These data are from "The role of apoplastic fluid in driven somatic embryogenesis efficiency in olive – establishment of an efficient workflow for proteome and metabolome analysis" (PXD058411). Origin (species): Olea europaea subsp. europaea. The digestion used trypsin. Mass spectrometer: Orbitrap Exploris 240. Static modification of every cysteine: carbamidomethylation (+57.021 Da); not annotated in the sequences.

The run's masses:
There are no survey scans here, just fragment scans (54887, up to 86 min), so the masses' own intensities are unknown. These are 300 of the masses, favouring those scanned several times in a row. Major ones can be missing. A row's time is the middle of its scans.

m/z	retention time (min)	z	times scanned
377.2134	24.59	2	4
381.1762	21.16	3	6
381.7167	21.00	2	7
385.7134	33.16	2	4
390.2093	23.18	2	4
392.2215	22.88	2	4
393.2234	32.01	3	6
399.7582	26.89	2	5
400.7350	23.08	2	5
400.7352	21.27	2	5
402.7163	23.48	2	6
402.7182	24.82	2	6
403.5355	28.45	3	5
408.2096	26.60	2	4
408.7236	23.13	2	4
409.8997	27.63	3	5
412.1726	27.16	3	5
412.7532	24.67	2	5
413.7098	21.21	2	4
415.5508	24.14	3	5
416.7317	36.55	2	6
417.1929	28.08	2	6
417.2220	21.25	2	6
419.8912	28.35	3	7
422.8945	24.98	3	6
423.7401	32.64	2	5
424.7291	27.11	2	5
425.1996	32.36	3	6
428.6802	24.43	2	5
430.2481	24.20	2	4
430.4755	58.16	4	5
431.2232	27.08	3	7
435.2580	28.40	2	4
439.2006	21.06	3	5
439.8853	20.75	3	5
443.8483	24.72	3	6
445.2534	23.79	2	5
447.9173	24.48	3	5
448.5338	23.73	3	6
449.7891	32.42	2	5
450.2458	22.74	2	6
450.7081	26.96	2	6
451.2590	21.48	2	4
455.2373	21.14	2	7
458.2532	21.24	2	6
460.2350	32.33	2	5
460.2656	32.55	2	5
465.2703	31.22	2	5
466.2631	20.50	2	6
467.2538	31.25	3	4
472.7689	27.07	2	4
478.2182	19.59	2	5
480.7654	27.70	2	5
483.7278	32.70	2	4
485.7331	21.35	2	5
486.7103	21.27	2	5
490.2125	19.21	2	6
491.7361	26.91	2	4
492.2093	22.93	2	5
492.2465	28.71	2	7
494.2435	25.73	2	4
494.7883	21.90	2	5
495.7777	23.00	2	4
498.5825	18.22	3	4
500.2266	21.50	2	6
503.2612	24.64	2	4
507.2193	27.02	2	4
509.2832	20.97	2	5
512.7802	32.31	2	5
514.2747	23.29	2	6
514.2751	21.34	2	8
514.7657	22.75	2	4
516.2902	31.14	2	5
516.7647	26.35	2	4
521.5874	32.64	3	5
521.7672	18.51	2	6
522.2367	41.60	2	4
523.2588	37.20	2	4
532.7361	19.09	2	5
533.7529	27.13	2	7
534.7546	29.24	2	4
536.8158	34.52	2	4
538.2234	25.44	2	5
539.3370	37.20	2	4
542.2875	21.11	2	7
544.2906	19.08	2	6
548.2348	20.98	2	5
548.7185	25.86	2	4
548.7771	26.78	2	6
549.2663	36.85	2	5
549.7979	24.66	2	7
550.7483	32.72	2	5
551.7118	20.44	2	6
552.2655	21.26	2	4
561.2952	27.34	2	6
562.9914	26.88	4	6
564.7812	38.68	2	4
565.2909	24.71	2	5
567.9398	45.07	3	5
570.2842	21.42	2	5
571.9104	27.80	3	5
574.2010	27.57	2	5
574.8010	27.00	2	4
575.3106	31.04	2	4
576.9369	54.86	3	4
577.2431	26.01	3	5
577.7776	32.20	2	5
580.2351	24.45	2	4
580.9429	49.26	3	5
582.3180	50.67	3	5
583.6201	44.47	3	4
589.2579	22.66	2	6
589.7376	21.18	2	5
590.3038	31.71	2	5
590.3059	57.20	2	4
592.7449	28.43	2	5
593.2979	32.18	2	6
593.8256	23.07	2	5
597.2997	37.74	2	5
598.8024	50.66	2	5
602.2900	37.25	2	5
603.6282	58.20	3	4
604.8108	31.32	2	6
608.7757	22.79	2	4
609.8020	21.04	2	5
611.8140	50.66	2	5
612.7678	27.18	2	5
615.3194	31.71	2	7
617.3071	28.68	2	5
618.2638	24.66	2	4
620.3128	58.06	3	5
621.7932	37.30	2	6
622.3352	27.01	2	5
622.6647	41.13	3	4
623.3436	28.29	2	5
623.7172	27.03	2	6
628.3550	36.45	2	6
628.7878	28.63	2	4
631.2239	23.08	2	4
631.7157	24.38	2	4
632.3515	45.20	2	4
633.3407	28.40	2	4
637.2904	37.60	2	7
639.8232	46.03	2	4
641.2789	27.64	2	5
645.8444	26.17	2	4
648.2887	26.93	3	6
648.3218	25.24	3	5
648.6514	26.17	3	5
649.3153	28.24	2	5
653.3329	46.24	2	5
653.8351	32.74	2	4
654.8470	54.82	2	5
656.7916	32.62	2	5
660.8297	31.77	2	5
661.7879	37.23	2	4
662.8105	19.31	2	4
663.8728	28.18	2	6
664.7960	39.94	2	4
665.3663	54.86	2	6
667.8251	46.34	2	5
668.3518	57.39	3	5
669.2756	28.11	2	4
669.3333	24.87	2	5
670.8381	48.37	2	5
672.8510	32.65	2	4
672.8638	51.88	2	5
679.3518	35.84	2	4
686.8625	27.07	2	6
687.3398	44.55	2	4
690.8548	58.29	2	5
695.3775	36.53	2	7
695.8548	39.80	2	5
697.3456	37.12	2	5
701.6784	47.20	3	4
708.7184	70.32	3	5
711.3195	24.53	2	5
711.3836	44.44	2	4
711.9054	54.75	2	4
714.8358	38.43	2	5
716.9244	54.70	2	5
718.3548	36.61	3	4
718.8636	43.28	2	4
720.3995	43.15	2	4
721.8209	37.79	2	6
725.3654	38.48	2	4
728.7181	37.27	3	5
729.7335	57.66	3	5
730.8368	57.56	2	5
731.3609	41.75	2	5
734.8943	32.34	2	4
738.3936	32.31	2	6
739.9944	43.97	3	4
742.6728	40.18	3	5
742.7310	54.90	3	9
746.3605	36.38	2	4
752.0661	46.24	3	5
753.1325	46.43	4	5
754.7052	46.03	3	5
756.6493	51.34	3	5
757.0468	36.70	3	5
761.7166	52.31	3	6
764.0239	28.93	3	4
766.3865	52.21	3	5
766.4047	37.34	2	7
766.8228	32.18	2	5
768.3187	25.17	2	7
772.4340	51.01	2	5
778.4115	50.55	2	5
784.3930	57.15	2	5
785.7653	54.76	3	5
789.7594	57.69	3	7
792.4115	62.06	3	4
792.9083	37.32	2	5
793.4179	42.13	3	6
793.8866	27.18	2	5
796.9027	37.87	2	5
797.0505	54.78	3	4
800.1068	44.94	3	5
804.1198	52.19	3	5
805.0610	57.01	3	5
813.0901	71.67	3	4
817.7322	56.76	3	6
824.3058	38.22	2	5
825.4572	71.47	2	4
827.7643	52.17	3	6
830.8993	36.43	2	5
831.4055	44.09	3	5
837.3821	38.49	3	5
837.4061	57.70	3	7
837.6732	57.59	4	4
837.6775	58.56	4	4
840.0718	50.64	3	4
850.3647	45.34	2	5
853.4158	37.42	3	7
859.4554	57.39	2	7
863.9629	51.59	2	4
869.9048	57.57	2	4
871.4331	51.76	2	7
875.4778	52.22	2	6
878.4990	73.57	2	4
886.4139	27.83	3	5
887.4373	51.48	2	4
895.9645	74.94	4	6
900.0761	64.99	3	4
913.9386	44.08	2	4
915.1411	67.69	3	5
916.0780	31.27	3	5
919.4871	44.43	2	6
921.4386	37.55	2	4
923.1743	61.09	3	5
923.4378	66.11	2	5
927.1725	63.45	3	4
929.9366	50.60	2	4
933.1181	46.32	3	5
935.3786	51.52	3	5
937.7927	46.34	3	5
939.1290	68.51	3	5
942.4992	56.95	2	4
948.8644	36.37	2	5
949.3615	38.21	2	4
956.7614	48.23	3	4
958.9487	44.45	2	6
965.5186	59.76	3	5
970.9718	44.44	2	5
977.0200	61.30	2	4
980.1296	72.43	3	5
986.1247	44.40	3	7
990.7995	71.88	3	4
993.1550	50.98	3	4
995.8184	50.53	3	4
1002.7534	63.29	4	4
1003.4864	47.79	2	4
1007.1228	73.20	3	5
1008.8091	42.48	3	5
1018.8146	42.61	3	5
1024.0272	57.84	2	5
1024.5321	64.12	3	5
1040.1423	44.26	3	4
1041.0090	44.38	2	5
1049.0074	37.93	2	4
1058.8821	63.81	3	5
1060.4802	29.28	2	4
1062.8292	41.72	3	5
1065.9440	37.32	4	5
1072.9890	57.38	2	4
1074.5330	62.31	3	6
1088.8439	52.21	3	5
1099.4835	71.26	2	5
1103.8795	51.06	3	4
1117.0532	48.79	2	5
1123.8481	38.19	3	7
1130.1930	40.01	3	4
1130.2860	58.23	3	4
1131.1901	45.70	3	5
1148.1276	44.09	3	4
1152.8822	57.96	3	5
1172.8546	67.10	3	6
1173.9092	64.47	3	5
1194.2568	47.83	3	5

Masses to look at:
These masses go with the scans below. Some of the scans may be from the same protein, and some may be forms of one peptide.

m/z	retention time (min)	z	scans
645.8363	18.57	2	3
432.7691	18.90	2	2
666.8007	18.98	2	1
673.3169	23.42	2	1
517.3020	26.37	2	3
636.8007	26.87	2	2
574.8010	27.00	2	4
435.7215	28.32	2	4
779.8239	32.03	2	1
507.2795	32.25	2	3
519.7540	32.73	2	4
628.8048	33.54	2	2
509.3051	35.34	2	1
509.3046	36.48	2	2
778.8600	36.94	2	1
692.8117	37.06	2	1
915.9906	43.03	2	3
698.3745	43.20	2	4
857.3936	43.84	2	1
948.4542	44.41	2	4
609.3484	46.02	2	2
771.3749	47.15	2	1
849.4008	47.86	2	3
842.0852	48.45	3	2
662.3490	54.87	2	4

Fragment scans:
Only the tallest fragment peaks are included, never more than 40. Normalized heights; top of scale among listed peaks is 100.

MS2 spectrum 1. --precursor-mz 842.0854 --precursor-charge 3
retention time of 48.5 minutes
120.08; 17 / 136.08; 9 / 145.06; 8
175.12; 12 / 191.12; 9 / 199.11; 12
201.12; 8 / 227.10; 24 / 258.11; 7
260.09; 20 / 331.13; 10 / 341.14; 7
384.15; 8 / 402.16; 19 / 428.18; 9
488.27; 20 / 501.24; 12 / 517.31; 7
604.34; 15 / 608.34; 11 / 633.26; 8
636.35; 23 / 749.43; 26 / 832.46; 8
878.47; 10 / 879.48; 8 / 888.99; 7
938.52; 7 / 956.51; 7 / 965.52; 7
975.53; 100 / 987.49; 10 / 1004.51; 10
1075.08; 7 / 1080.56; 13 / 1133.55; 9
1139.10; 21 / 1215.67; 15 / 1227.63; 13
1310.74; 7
Fragment assignments:
120.08 imm(F)
136.08 imm(Y)
175.12 y1
191.12 a2
517.31 y5
604.34 y6
832.46 y8
1004.51 y10
1133.55 y11
What it could be:
1. AFPDQYESIQVLEGDGK(+43.01)SVGSVR: 40%

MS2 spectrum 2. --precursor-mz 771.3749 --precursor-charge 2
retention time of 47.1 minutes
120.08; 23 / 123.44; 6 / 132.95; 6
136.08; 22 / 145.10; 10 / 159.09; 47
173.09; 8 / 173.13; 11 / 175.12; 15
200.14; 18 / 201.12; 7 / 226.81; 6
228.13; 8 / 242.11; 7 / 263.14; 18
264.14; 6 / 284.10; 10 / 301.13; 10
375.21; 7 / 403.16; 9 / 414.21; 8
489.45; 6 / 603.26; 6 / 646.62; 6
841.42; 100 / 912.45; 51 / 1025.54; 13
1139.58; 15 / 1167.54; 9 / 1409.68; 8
Fragment assignments:
120.08 imm(F)
136.08 imm(Y)
145.10 internal-TA-CO
159.09 imm(W)
173.09 internal-TA
175.12 y1
200.14 internal-NL-CO
228.13 internal-NL
301.13 internal-WN
403.16 b3
414.21 internal-WNL
841.42 y7
912.45 y8
1025.54 y9
1139.58 y10
What it could be:
1. TDWNLAPFTASYR: 90%

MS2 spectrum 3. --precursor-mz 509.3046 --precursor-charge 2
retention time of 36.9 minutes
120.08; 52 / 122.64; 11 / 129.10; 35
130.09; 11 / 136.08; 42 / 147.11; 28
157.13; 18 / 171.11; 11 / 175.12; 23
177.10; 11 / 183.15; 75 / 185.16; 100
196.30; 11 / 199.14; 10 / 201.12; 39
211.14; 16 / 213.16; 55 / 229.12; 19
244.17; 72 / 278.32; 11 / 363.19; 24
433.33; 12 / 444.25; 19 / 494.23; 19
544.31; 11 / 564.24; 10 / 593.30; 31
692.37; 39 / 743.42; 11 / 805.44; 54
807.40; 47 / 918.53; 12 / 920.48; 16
Fragment assignments:
129.10 y1-H2O
130.09 y1-NH3
147.11 y1
185.16 a2
213.16 b2
363.19 y3
494.23 y4
593.30 y5
692.37 y6
805.44 y7
918.53 y8
What it could be:
1. VIIVVMSEK: 99%

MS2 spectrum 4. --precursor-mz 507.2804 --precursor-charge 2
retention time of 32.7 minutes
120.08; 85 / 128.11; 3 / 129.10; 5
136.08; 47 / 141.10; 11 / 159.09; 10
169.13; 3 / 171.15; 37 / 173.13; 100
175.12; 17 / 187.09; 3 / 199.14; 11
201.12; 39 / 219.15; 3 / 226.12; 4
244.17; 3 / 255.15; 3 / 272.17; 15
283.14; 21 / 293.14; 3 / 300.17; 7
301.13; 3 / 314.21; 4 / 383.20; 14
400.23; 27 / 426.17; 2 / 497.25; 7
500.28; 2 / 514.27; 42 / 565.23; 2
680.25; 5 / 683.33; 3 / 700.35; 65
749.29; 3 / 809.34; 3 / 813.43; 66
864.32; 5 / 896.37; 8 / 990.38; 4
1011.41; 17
Fragment assignments:
159.09 imm(W)
173.13 a2
175.12 y1
201.12 b2
226.12 internal-PQ
272.17 internal-LW-CO
300.17 internal-LW
301.13 internal-WN
314.21 b3
383.20 y3-NH3
400.23 y3
497.25 y4-NH3
500.28 b4
514.27 y4
683.33 y5-NH3
700.35 y5
813.43 y6
What it could be:
1. SILWNPQR: 95%

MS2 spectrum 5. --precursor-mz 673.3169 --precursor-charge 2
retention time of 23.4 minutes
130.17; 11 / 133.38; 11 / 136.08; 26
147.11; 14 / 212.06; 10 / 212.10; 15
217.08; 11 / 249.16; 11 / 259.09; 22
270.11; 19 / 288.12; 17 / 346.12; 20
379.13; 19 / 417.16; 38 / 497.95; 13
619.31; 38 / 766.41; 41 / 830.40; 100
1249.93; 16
Fragment assignments:
147.11 y1
212.10 internal-PN
217.08 internal-SE
259.09 internal-EE
270.11 b3-H2O
288.12 b3
417.16 b4
619.31 y5
766.41 y7-CH4SO
830.40 y7
What it could be:
1. ASEEVPNPDLM(+15.99)K: 90%

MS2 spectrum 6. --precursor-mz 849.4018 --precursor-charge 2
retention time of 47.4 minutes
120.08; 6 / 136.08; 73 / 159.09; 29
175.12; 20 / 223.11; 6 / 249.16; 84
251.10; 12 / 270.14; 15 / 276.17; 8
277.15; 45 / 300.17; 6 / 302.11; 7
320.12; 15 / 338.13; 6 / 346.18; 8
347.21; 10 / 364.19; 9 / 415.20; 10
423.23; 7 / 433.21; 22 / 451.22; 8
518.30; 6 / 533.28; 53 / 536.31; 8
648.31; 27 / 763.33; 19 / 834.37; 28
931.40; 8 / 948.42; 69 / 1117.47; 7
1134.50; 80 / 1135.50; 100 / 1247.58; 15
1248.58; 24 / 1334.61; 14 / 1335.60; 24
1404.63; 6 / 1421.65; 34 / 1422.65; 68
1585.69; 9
Fragment assignments:
136.08 imm(Y)
159.09 imm(W)
175.12 y1
223.11 internal-YS-CO
249.16 a2
251.10 internal-YS
276.17 y2
277.15 b2
300.17 internal-LW
302.11 internal-DW
320.12 internal-YSS-H2O
338.13 internal-YSS
346.18 b3-H2O
347.21 y3
364.19 b3
423.23 a4
433.21 b4-H2O
451.22 b4
533.28 y4
648.31 y5
763.33 y6
834.37 y7
931.40 y8-NH3
948.42 y8
1117.47 y9-NH3
1134.50 y9
1135.50 y9 iso1
1247.58 y10
1334.61 y11
1404.63 b12-H2O
1421.65 y12
1422.65 b12
What it could be:
1. IYSSLWNADDWATR: 99%

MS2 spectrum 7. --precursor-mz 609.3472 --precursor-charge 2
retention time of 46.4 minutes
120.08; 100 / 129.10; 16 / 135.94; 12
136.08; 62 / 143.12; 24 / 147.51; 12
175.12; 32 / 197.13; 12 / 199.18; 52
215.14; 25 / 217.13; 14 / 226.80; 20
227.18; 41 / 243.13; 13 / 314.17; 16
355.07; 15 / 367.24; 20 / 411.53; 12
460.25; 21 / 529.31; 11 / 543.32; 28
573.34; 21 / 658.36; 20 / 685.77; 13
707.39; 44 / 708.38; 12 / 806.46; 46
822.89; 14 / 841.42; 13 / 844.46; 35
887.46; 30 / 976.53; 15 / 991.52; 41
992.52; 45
Fragment assignments:
120.08 imm(F)
175.12 y1
199.18 a2
227.18 b2
543.32 y5
658.36 y6
844.46 y8
991.52 y9
992.52 y9 iso1
What it could be:
1. IIFSVDGTPIR: 99%

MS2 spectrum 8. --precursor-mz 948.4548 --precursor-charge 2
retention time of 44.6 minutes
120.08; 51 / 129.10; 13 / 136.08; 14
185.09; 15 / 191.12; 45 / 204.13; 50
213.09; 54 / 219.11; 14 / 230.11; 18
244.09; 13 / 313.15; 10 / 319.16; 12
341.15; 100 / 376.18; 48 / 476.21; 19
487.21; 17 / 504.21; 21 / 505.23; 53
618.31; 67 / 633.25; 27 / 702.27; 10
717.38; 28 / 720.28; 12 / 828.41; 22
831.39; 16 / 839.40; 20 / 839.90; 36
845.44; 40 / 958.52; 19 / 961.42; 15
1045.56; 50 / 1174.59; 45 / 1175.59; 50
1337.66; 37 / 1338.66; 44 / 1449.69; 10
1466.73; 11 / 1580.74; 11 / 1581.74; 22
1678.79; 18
Fragment assignments:
120.08 imm(F)
129.10 y1-H2O
136.08 imm(Y)
185.09 internal-PD-CO
191.12 a2
204.13 y2
213.09 internal-PD
219.11 b2
244.09 internal-DQ
319.16 y3
341.15 internal-PDQ
376.18 y4
487.21 y5-H2O
504.21 internal-PDQY
505.23 y5
618.31 y6
633.25 internal-PDQYE
717.38 y7
828.41 y8-NH3
839.40 y15 2+
839.90 y15 2+ iso1
845.44 y8
958.52 y9
1045.56 y10
1174.59 y11
1175.59 y11 iso1
1337.66 y12
1338.66 y12 iso1
1580.74 y14
What it could be:
1. AFPDQYESIQVLEGDGK: 99%

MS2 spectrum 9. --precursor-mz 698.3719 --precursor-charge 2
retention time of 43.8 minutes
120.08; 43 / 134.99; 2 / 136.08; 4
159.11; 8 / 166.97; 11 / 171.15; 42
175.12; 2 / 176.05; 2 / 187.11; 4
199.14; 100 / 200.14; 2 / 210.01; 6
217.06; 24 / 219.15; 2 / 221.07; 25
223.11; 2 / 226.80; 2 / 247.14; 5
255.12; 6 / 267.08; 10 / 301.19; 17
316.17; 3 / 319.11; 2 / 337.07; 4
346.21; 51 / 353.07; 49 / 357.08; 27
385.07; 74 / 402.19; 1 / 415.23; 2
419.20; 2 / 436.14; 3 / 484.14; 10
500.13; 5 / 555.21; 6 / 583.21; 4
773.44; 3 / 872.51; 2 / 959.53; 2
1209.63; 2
Fragment assignments:
136.08 imm(Y)
159.11 a2
187.11 b2
773.44 y7
872.51 y8
959.53 y9
1209.63 y11
What it could be:
1. SVSYSVIDGDLLK: 90%

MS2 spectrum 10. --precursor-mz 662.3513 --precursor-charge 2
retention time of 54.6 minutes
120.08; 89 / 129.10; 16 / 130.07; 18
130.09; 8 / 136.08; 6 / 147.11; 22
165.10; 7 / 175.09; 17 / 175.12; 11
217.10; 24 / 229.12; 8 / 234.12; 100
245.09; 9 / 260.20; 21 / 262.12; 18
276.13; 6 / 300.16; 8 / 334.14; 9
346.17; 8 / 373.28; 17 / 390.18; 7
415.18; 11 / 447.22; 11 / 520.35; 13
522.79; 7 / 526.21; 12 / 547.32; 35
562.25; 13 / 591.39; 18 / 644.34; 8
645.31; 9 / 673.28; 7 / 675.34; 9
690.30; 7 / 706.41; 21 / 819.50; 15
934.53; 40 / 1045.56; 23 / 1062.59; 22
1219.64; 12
Fragment assignments:
120.08 imm(F)
129.10 y1-H2O
130.09 y1-NH3
147.11 y1
229.12 internal-DL
234.12 a2
245.09 b2-NH3
260.20 y2
262.12 b2
276.13 internal-FQ
300.16 internal-LDA
334.14 internal-DAF
373.28 y3
390.18 b3
415.18 internal-DLDA
447.22 internal-LDAF
520.35 y4
522.79 y9-H2O 2+
591.39 y5
706.41 y6
819.50 y7
934.53 y8
1045.56 y9-NH3
1062.59 y9
What it could be:
1. NFQDLDAFLLK: 99%

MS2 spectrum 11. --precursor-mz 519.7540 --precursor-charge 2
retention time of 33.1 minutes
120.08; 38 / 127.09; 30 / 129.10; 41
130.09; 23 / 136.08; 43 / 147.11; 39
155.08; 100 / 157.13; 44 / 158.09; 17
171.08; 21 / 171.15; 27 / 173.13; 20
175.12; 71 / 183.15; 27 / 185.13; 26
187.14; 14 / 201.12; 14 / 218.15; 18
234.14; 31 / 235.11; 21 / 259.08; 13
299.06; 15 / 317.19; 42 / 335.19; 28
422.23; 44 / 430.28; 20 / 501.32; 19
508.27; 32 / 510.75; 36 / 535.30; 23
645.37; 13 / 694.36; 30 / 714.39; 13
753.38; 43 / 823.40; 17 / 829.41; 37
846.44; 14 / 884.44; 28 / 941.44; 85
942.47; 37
Fragment assignments:
127.09 a2
129.10 y1-H2O
130.09 y1-NH3
147.11 y1
155.08 b2
173.13 internal-IS-CO
201.12 internal-IS
234.14 y2
335.19 y3
422.23 y4
510.75 prec-H2O 2+
535.30 y5
753.38 y7
941.44 y9
What it could be:
1. PGMSMISTSK: 99%

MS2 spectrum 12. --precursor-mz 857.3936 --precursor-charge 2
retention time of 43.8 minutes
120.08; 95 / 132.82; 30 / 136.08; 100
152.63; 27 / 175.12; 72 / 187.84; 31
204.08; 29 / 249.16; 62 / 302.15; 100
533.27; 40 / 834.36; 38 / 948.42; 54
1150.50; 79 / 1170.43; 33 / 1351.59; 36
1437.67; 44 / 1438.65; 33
Relative to scan 6, this peptide measures about 15.98 Da heavier. Recurring here: that scan's y1, y4, y7 and y8. Moved by the same mass: scan 6's b12 to 1438.65, y9 to 1150.50.
Fragment assignments:
136.08 imm(Y)
175.12 y1
249.16 a2
533.27 y4
834.36 y7
948.42 y8
1150.50 y9
1437.67 y12
1438.65 b12
What it could be:
1. IYSSLW(+15.99)NADDWATR: 90%

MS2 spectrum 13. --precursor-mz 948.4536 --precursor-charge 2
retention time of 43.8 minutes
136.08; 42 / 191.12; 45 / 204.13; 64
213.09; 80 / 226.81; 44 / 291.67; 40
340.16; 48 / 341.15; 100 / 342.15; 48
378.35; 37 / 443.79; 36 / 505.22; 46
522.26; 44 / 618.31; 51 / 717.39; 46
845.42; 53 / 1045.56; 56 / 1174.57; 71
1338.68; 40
Same precursor as scan 8. Shared peaks include that scan's y2, y5, y6, y7, y8, y10 and y11.
Fragment assignments:
136.08 imm(Y)
191.12 a2
204.13 y2
213.09 internal-PD
341.15 internal-PDQ
505.22 y5
618.31 y6
717.39 y7
845.42 y8
1045.56 y10
1174.57 y11
What it could be:
1. AFPDQYESIQVLEGDGK: 90%

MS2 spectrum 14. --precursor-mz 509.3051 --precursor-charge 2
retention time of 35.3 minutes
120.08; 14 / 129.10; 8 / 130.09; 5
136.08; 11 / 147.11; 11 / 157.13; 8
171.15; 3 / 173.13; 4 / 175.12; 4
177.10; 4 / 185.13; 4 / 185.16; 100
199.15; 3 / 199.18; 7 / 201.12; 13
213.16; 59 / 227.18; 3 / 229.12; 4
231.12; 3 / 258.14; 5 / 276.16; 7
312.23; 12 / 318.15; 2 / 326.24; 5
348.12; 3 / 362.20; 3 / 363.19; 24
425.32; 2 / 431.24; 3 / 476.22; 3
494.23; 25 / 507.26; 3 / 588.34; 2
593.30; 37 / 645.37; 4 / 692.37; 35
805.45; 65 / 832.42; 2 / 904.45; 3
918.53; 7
The same precursor as scan 3, but 2 min earlier. The peaks in common include scan 3's b2, y1, y3, y4, y5, y6, y7 and y8.
Fragment assignments:
129.10 y1-H2O
130.09 y1-NH3
147.11 y1
171.15 internal-VV-CO
185.16 a2
199.15 internal-VV
199.18 internal-II-CO
213.16 b2
227.18 internal-II
231.12 internal-VM
258.14 y2-H2O
276.16 y2
312.23 internal-IVV
318.15 internal-VMS
326.24 b3
348.12 internal-MSE
363.19 y3
425.32 b4
476.22 y4-H2O
494.23 y4
593.30 y5
692.37 y6
805.45 y7
918.53 y8
What it could be:
1. VIIVVMSEK: 99%

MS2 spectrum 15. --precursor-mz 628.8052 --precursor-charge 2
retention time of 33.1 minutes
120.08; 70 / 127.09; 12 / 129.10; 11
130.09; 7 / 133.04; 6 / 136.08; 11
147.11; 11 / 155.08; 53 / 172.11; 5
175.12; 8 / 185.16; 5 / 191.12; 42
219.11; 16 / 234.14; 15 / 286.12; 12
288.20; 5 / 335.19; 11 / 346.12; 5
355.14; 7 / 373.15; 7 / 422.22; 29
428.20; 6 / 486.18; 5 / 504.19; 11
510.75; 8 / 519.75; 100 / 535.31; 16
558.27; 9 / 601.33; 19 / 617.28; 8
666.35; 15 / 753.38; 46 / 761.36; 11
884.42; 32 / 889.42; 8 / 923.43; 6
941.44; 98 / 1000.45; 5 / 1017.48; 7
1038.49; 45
Compared with scan 11, this peptide measures about 218.10 Da heavier. Recurring here: that scan's y1, y2, y3, y4, y5, y7 and y9.
Fragment assignments:
120.08 imm(F)
127.09 internal-PG-CO
129.10 y1-H2O
130.09 y1-NH3
147.11 y1
155.08 internal-PG
191.12 a2
219.11 b2
234.14 y2
286.12 internal-PGM
335.19 y3
422.22 y4
504.19 internal-PGMSM
510.75 y10-H2O 2+
519.75 y10 2+
535.31 y5
617.28 internal-PGMSMI
666.35 y6
753.38 y7
884.42 y8
923.43 y9-H2O
941.44 y9
1038.49 y10
What it could be:
1. FAPGMSMISTSK: 99%

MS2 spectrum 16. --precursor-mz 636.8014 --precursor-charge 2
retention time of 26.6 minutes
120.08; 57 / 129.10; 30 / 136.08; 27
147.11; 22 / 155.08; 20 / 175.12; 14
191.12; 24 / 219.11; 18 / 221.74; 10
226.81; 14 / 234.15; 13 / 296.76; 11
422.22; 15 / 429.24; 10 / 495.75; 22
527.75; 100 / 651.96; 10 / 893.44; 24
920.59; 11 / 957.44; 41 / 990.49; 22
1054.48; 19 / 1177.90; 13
Fragment assignments:
120.08 imm(F)
129.10 y1-H2O
147.11 y1
155.08 internal-PG
191.12 a2
219.11 b2
234.15 y2
422.22 y4
527.75 y10 2+
893.44 y9-CH4SO
957.44 y9
990.49 y10-CH4SO
1054.48 y10
What it could be:
1. FAPGMSM(+15.99)ISTSK: 45%
2. FAPGM(+15.99)SMISTSK: 40%
The doubt is over which residue is modified.

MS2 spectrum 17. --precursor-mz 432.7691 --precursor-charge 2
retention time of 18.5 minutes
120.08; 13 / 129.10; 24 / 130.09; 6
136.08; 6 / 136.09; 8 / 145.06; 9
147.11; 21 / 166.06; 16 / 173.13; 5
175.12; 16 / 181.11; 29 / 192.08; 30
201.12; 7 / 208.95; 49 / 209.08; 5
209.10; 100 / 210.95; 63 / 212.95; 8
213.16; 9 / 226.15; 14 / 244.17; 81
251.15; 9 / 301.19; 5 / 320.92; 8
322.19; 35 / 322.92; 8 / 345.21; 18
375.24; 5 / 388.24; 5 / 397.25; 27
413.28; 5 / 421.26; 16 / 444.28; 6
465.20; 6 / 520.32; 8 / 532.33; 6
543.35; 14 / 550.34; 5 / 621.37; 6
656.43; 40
Fragment assignments:
129.10 y1-H2O
130.09 y1-NH3
147.11 y1
173.13 internal-VT-CO
181.11 a2
201.12 internal-VT
209.10 b2
213.16 internal-LV
226.15 y2-H2O
244.17 y2
251.15 internal-HL
322.19 b3
345.21 y3
388.24 y7-H2O 2+
397.25 y7 2+
421.26 b4
444.28 y4
520.32 b5
543.35 y5
621.37 b6
656.43 y6
What it could be:
1. AHLVVTPK: 99%

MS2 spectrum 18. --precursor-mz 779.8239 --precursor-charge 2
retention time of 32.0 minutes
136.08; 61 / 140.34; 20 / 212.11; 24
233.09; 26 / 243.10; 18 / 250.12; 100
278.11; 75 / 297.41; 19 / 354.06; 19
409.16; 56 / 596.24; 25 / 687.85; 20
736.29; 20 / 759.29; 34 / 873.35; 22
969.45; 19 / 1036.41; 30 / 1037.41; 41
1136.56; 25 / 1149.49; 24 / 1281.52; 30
Fragment assignments:
136.08 imm(Y)
250.12 a2
278.11 b2
409.16 b3
596.24 y5
759.29 y6
873.35 y7
1036.41 y8
1037.41 y8 iso1
1149.49 y9
What it could be:
1. NYMIYNYCSDSK picked at isotope +1: 99%

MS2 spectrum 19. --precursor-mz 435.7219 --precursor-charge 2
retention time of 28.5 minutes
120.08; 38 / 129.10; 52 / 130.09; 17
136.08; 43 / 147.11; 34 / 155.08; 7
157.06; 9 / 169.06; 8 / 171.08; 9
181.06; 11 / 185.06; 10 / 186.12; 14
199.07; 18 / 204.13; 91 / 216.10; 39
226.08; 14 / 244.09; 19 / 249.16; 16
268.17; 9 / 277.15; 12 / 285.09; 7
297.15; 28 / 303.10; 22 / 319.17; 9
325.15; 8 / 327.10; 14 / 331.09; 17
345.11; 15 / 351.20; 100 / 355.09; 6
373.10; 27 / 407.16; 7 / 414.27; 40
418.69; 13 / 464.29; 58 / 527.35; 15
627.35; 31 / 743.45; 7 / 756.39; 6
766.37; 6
Fragment assignments:
120.08 imm(F)
129.10 y1-H2O
130.09 y1-NH3
136.08 imm(Y)
147.11 y1
186.12 y2-H2O
204.13 y2
216.10 a2
226.08 b2-H2O
244.09 b2
249.16 internal-YL-CO
277.15 internal-YL
351.20 y3
407.16 b3
464.29 y4
627.35 y5
756.39 y6
What it could be:
1. NEYLFGK: 99%

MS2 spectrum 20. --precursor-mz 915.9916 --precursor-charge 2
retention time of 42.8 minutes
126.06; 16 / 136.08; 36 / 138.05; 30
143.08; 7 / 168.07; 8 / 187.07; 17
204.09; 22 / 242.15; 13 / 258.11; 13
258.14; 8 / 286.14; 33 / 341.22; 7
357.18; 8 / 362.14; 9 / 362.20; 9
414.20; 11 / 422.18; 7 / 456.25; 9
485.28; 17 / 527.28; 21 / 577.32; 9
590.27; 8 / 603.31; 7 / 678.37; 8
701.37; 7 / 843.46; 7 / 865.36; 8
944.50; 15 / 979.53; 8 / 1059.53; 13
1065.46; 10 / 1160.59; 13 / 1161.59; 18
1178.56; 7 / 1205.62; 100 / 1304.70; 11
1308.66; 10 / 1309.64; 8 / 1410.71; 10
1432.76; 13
Fragment assignments:
187.07 b2
242.15 internal-IGA
258.14 a3
286.14 b3
341.22 internal-AVIG
456.25 b5
527.28 b6
577.32 y5
603.31 y11 2+
678.37 y6
979.53 y9
1205.62 y11
1304.70 y12
1432.76 y14
What it could be:
1. DAVIGAVPESTLTTSIEK: 75%
2. DAIVGAVPESTLTTSIEK: 20%
The evidence is split between these peptides.

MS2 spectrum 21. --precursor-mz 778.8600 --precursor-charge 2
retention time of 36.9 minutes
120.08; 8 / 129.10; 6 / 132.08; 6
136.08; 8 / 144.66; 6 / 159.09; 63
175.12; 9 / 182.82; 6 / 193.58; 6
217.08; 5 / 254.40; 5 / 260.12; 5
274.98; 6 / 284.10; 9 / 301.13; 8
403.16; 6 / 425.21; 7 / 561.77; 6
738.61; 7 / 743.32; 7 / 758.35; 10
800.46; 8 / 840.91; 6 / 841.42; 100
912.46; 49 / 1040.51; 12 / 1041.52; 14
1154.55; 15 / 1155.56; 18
Fragment assignments:
120.08 imm(F)
136.08 imm(Y)
159.09 imm(W)
175.12 y1
217.08 b2
301.13 internal-WN
403.16 b3
425.21 y3
841.42 y7
912.46 y8
1040.51 y9
1041.52 y9 iso1
1154.55 y10
1155.56 y10 iso1
What it could be:
1. TDWNQAPFTASYR: 99%

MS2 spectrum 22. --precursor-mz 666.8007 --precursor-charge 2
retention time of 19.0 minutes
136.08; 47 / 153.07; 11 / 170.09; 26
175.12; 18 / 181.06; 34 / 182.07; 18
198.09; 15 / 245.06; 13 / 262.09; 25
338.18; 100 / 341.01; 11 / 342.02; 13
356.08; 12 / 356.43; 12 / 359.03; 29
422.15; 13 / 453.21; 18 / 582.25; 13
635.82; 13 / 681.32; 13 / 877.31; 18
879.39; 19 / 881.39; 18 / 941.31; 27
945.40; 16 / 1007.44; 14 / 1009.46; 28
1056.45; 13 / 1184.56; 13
Fragment assignments: no assignments
What it could be: unknown

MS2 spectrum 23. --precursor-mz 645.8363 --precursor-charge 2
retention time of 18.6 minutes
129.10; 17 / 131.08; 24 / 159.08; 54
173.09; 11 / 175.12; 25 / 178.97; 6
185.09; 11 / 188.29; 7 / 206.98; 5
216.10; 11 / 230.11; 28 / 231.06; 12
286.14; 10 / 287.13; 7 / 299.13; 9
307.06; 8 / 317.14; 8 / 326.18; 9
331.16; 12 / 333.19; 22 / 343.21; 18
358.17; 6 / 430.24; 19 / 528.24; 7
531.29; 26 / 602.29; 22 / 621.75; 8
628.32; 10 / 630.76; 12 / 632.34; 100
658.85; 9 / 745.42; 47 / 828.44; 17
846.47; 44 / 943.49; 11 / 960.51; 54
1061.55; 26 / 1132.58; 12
Fragment assignments:
131.08 a2
159.08 b2
173.09 internal-AT
175.12 y1
185.09 internal-SP
216.10 internal-TN
230.11 b3
286.14 internal-TSP
299.13 internal-TNT-H2O
317.14 internal-TNT
326.18 y3-NH3
331.16 b4
343.21 y3
358.17 internal-AATN
430.24 y4
528.24 b6-H2O
531.29 y5
632.34 y6
745.42 y7
846.47 y8
943.49 y9-NH3
960.51 y9
1061.55 y10
1132.58 y11
What it could be:
1. SAATNTITTSPAR: 99%

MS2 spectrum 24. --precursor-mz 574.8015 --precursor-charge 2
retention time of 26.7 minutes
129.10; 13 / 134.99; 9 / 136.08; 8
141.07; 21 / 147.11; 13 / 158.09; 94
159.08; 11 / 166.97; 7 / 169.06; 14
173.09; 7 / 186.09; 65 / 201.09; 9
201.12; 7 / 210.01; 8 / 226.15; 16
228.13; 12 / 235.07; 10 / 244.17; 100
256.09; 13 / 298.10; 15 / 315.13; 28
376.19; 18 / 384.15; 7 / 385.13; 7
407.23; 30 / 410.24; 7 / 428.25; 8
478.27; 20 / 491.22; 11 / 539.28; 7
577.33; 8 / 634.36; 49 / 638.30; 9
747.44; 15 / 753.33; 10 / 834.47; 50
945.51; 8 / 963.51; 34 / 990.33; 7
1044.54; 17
Fragment assignments:
129.10 y1-H2O
136.08 imm(Y)
147.11 y1
158.09 a2
169.06 b2-NH3
173.09 internal-AE-CO
186.09 b2
201.09 internal-AE
201.12 internal-SL
226.15 y2-H2O
228.13 internal-GVA
244.17 y2
298.10 b3-NH3
315.13 b3
384.15 b4-H2O
385.13 b4-NH3
407.23 y3
478.27 y4
577.33 y5
634.36 y6
747.44 y7
834.47 y8
945.51 y9-H2O
963.51 y9
What it could be:
1. NAESLGVAYPK: 99%

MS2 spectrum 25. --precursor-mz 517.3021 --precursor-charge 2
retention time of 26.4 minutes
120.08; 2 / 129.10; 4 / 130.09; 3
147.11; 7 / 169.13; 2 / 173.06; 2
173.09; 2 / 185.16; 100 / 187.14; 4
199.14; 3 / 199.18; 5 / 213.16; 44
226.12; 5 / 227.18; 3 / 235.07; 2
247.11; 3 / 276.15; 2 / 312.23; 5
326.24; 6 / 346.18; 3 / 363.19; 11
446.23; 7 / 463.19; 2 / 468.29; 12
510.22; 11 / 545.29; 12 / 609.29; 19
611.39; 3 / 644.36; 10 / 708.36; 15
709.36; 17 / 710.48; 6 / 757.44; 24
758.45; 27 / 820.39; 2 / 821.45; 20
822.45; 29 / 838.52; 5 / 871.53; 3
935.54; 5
Against scan 14, this peptide measures about 15.99 Da heavier. Recurring here: scan 14's b2, b3, y1, y2 and y3. Moved by the same mass: that scan's y4 to 510.22, y5 to 609.29, y6 to 708.36, y7 to 821.45.
Fragment assignments:
129.10 y1-H2O
130.09 y1-NH3
147.11 y1
185.16 a2
199.14 internal-VV
199.18 internal-II-CO
213.16 b2
227.18 internal-II
235.07 internal-M(+15.99)S
247.11 internal-VM(+15.99)
276.15 y2
312.23 internal-IVV
326.24 b3
346.18 internal-VVM(+15.99)
363.19 y3
446.23 y4-CH4SO
463.19 internal-VM(+15.99)SE
510.22 y4
545.29 y5-CH4SO
609.29 y5
644.36 y6-CH4SO
708.36 y6
757.44 y7-CH4SO
758.45 b7
821.45 y7
What it could be:
1. VIIVVM(+15.99)SEK: 99%

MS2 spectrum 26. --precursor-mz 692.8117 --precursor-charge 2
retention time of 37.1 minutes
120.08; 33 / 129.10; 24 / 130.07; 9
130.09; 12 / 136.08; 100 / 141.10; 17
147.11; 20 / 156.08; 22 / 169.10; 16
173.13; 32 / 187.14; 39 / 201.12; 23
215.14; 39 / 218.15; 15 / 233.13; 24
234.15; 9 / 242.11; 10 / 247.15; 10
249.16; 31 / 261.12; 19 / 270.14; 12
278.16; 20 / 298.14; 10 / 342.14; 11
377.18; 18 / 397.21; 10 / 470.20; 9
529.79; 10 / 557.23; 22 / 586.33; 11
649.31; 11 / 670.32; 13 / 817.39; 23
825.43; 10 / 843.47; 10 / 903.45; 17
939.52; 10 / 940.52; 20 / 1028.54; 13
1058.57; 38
Fragment assignments:
120.08 imm(F)
136.08 imm(Y)
156.08 y1
242.11 b3
342.14 y3
470.20 y5
557.23 y6
649.31 y12 2+
670.32 y7
817.39 y8
What it could be:
1. SGPYYFISGAEGH: 99%

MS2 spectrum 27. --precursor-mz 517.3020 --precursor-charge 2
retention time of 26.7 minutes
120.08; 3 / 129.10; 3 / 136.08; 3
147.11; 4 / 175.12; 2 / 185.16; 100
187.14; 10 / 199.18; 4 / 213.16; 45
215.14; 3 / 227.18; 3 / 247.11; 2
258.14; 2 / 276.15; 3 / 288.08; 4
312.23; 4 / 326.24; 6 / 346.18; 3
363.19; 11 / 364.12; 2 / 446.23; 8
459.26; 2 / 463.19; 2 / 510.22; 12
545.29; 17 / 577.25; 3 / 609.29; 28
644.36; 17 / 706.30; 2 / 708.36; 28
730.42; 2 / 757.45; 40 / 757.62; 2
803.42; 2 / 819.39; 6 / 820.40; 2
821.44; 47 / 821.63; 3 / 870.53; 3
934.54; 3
Same precursor as scan 25 and at about the same time. Shared peaks include scan 25's b3, y1, y2, y3, y4, y5, y6 and y7.
Fragment assignments:
129.10 y1-H2O
147.11 y1
185.16 a2
199.18 internal-II-CO
213.16 b2
227.18 internal-II
247.11 internal-VM(+15.99)
258.14 y2-H2O
276.15 y2
312.23 internal-IVV
326.24 b3
346.18 internal-VVM(+15.99)
363.19 y3
364.12 internal-M(+15.99)SE
446.23 y4-CH4SO
459.26 internal-IVVM(+15.99)
463.19 internal-VM(+15.99)SE
510.22 y4
545.29 y5-CH4SO
609.29 y5
644.36 y6-CH4SO
708.36 y6
757.45 y7-CH4SO
821.44 y7
870.53 y8-CH4SO
934.54 y8
What it could be:
1. VIIVVM(+15.99)SEK: 99%

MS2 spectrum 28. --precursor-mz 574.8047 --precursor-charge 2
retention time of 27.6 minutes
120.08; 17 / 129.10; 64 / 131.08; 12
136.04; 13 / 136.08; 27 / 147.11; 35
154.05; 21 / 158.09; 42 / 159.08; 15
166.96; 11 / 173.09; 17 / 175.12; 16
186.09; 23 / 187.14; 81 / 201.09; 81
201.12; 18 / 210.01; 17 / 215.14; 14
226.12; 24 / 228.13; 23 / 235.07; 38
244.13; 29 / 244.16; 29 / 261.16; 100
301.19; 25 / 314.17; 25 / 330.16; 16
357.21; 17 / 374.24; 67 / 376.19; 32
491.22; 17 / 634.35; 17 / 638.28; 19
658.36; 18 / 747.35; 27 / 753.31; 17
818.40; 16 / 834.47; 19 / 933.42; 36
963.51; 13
The same precursor as scan 24. Shared peaks include scan 24's b2, y1, y2, y6, y8 and y9.
Fragment assignments:
129.10 y1-H2O
136.08 imm(Y)
147.11 y1
158.09 a2
186.09 b2
244.16 y2
634.35 y6
834.47 y8
963.51 y9
What it could be:
1. NAESLGVAYPK: 98%

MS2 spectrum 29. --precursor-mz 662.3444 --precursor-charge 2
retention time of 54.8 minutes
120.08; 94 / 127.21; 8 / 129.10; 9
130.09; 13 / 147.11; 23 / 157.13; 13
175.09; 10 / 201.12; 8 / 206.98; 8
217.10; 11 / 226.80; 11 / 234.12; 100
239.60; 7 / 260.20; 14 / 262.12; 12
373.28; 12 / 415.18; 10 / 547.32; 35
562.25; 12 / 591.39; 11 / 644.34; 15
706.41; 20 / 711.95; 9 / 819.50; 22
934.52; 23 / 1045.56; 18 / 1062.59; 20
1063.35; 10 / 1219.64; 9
Same precursor as scan 10 and at about the same time. Recurring here: that scan's y1, y2, y3, y5, y6, y7, y8 and y9.
Fragment assignments:
120.08 imm(F)
129.10 y1-H2O
130.09 y1-NH3
147.11 y1
234.12 a2
260.20 y2
262.12 b2
373.28 y3
415.18 internal-DLDA
591.39 y5
706.41 y6
819.50 y7
934.52 y8
1045.56 y9-NH3
1062.59 y9
What it could be:
1. NFQDLDAFLLK: 90%

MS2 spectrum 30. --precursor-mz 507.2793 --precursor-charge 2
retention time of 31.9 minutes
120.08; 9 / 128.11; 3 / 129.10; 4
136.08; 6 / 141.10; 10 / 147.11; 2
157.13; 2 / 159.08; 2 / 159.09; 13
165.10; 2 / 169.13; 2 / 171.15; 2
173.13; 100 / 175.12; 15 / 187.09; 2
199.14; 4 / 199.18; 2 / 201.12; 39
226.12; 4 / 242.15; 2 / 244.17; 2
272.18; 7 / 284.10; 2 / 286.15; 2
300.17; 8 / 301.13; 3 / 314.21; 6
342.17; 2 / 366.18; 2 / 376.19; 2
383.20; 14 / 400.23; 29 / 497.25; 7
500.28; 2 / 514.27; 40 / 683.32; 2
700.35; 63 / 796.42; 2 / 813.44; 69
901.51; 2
The same precursor as scan 4. Shared peaks include that scan's b2, b3, b4, y1, y3, y4, y5 and y6.
Fragment assignments:
159.09 imm(W)
173.13 a2
175.12 y1
201.12 b2
226.12 internal-PQ
272.18 internal-LW-CO
286.15 y2-NH3
300.17 internal-LW
301.13 internal-WN
314.21 b3
342.17 y5-NH3 2+
383.20 y3-NH3
400.23 y3
497.25 y4-NH3
500.28 b4
514.27 y4
683.32 y5-NH3
700.35 y5
796.42 y6-NH3
813.44 y6
What it could be:
1. SILWNPQR: 99%

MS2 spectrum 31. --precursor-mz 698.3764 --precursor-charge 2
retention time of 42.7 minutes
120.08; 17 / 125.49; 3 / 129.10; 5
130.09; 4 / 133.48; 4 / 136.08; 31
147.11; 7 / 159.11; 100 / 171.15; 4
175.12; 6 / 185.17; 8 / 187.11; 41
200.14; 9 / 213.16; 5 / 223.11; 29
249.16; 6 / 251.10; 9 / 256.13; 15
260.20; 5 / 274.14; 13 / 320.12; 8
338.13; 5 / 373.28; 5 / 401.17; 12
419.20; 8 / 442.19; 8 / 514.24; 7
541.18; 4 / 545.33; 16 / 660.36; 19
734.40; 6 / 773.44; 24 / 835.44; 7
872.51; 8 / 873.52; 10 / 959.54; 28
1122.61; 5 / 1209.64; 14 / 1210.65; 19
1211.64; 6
The same precursor as scan 9. Shared peaks include that scan's b2, y7, y8, y9 and y11.
Fragment assignments:
129.10 y1-H2O
130.09 y1-NH3
136.08 imm(Y)
147.11 y1
159.11 a2
185.17 internal-VI-CO
187.11 b2
213.16 internal-VI
223.11 internal-SY-CO
251.10 internal-SY
256.13 b3-H2O
260.20 y2
274.14 b3
320.12 internal-SYS-H2O
338.13 internal-SYS
373.28 y3
401.17 internal-IDGD
419.20 b4-H2O
545.33 y5
660.36 y6
773.44 y7
872.51 y8
959.54 y9
1122.61 y10
1209.64 y11
What it could be:
1. SVSYSVIDGDLLK: 99%

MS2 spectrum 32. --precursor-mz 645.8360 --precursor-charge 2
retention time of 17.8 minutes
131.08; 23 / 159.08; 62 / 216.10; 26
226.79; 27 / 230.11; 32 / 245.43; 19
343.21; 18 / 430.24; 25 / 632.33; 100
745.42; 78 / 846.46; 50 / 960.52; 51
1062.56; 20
Same precursor as scan 23. Shared peaks include that scan's b2, b3, y3, y4, y6, y7, y8 and y9.
Fragment assignments:
131.08 a2
159.08 b2
216.10 internal-TN
230.11 b3
343.21 y3
430.24 y4
632.33 y6
745.42 y7
846.46 y8
960.52 y9
What it could be:
1. SAATNTITTSPAR: 99%

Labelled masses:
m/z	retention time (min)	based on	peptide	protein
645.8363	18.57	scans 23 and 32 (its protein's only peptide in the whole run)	SAATNTITTSPAR	Blue copper -like (A0A8S0T0I5) (rests on one peptide)
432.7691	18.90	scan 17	AHLVVTPK	MLP 423 (A0A8S0QX97)
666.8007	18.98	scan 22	unlabelled	-
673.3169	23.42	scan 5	ASEEVPNPDLM(+15.99)K	MLP 423 (A0A8S0QX97)
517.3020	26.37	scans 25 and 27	VIIVVM(+15.99)SEK	Early nodulin 1 (A0A8S0V2S5)
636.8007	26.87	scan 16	FAPGMSM(+15.99)ISTSK (site uncertain)	MLP 423 (A0A8S0QX97)
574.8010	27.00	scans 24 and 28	NAESLGVAYPK	Xyloglucan endotransglucosylase/hydrolase (A0A8S0SWJ4)
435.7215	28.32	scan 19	NEYLFGK	Xyloglucan endotransglucosylase/hydrolase (A0A8S0SWJ4)
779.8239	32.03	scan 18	NYMIYNYCSDSK picked at isotope +1	Xyloglucan endotransglucosylase/hydrolase (A0A8S0SWJ4)
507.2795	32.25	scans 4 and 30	SILWNPQR	Xyloglucan endotransglucosylase/hydrolase (A0A8S0SWJ4)
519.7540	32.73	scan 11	PGMSMISTSK	MLP 423 (A0A8S0QX97)
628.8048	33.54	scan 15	FAPGMSMISTSK	MLP 423 (A0A8S0QX97)
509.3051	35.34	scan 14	VIIVVMSEK	Early nodulin 1 (A0A8S0V2S5)
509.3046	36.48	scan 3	VIIVVMSEK	Early nodulin 1 (A0A8S0V2S5)
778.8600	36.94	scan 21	TDWNQAPFTASYR	a variant or close relative of Xyloglucan endotransglucosylase/hydrolase (A0A8S0SWJ4)
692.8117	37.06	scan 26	SGPYYFISGAEGH	Early nodulin 1 (A0A8S0V2S5)
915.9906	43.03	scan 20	DAVIGAVPESTLTTSIEK (uncertain)	Thioredoxin m2 (A0A8S0QTK5), if the peptide is right
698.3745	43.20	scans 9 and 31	SVSYSVIDGDLLK	MLP 423 (A0A8S0QX97)
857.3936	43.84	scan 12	IYSSLW(+15.99)NADDWATR	Xyloglucan endotransglucosylase/hydrolase (A0A8S0SWJ4)
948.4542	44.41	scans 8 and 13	AFPDQYESIQVLEGDGK	MLP 423 (A0A8S0QX97)
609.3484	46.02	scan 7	IIFSVDGTPIR	Xyloglucan endotransglucosylase/hydrolase (A0A8S0SWJ4)
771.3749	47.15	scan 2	TDWNLAPFTASYR	Xyloglucan endotransglucosylase/hydrolase (A0A8S0SWJ4)
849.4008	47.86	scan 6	IYSSLWNADDWATR	Xyloglucan endotransglucosylase/hydrolase (A0A8S0SWJ4)
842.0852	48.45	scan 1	AFPDQYESIQVLEGDGK(+43.01)SVGSVR (only a guess)	MLP 423 (A0A8S0QX97), if the peptide is right
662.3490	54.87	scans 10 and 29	NFQDLDAFLLK	MLP 423 (A0A8S0QX97)

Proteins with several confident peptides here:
- Scans 2, 4, 6, 7, 12, 18, 19, 21, 24, 28 and 30: 8 peptides of Xyloglucan endotransglucosylase/hydrolase (OLEA9_A032361, A0A8S0SWJ4) or of its close relatives.
- Scans 3, 14, 25, 26 and 27: 2 peptides of Early nodulin 1 (OLEA9_A119526, A0A8S0V2S5). These scans cover residues 105-117 and 124-132 of its 179 residues.
- Scans 5, 8, 9, 10, 11, 13, 15, 16, 17, 29 and 31: 7 peptides of MLP 423 (OLEA9_A002872, A0A8S0QX97). These scans cover residues 34-50, 60-71, 83-95, 102-109, 124-135 and 141-151 of its 152 residues. Scan 1 may belong here too.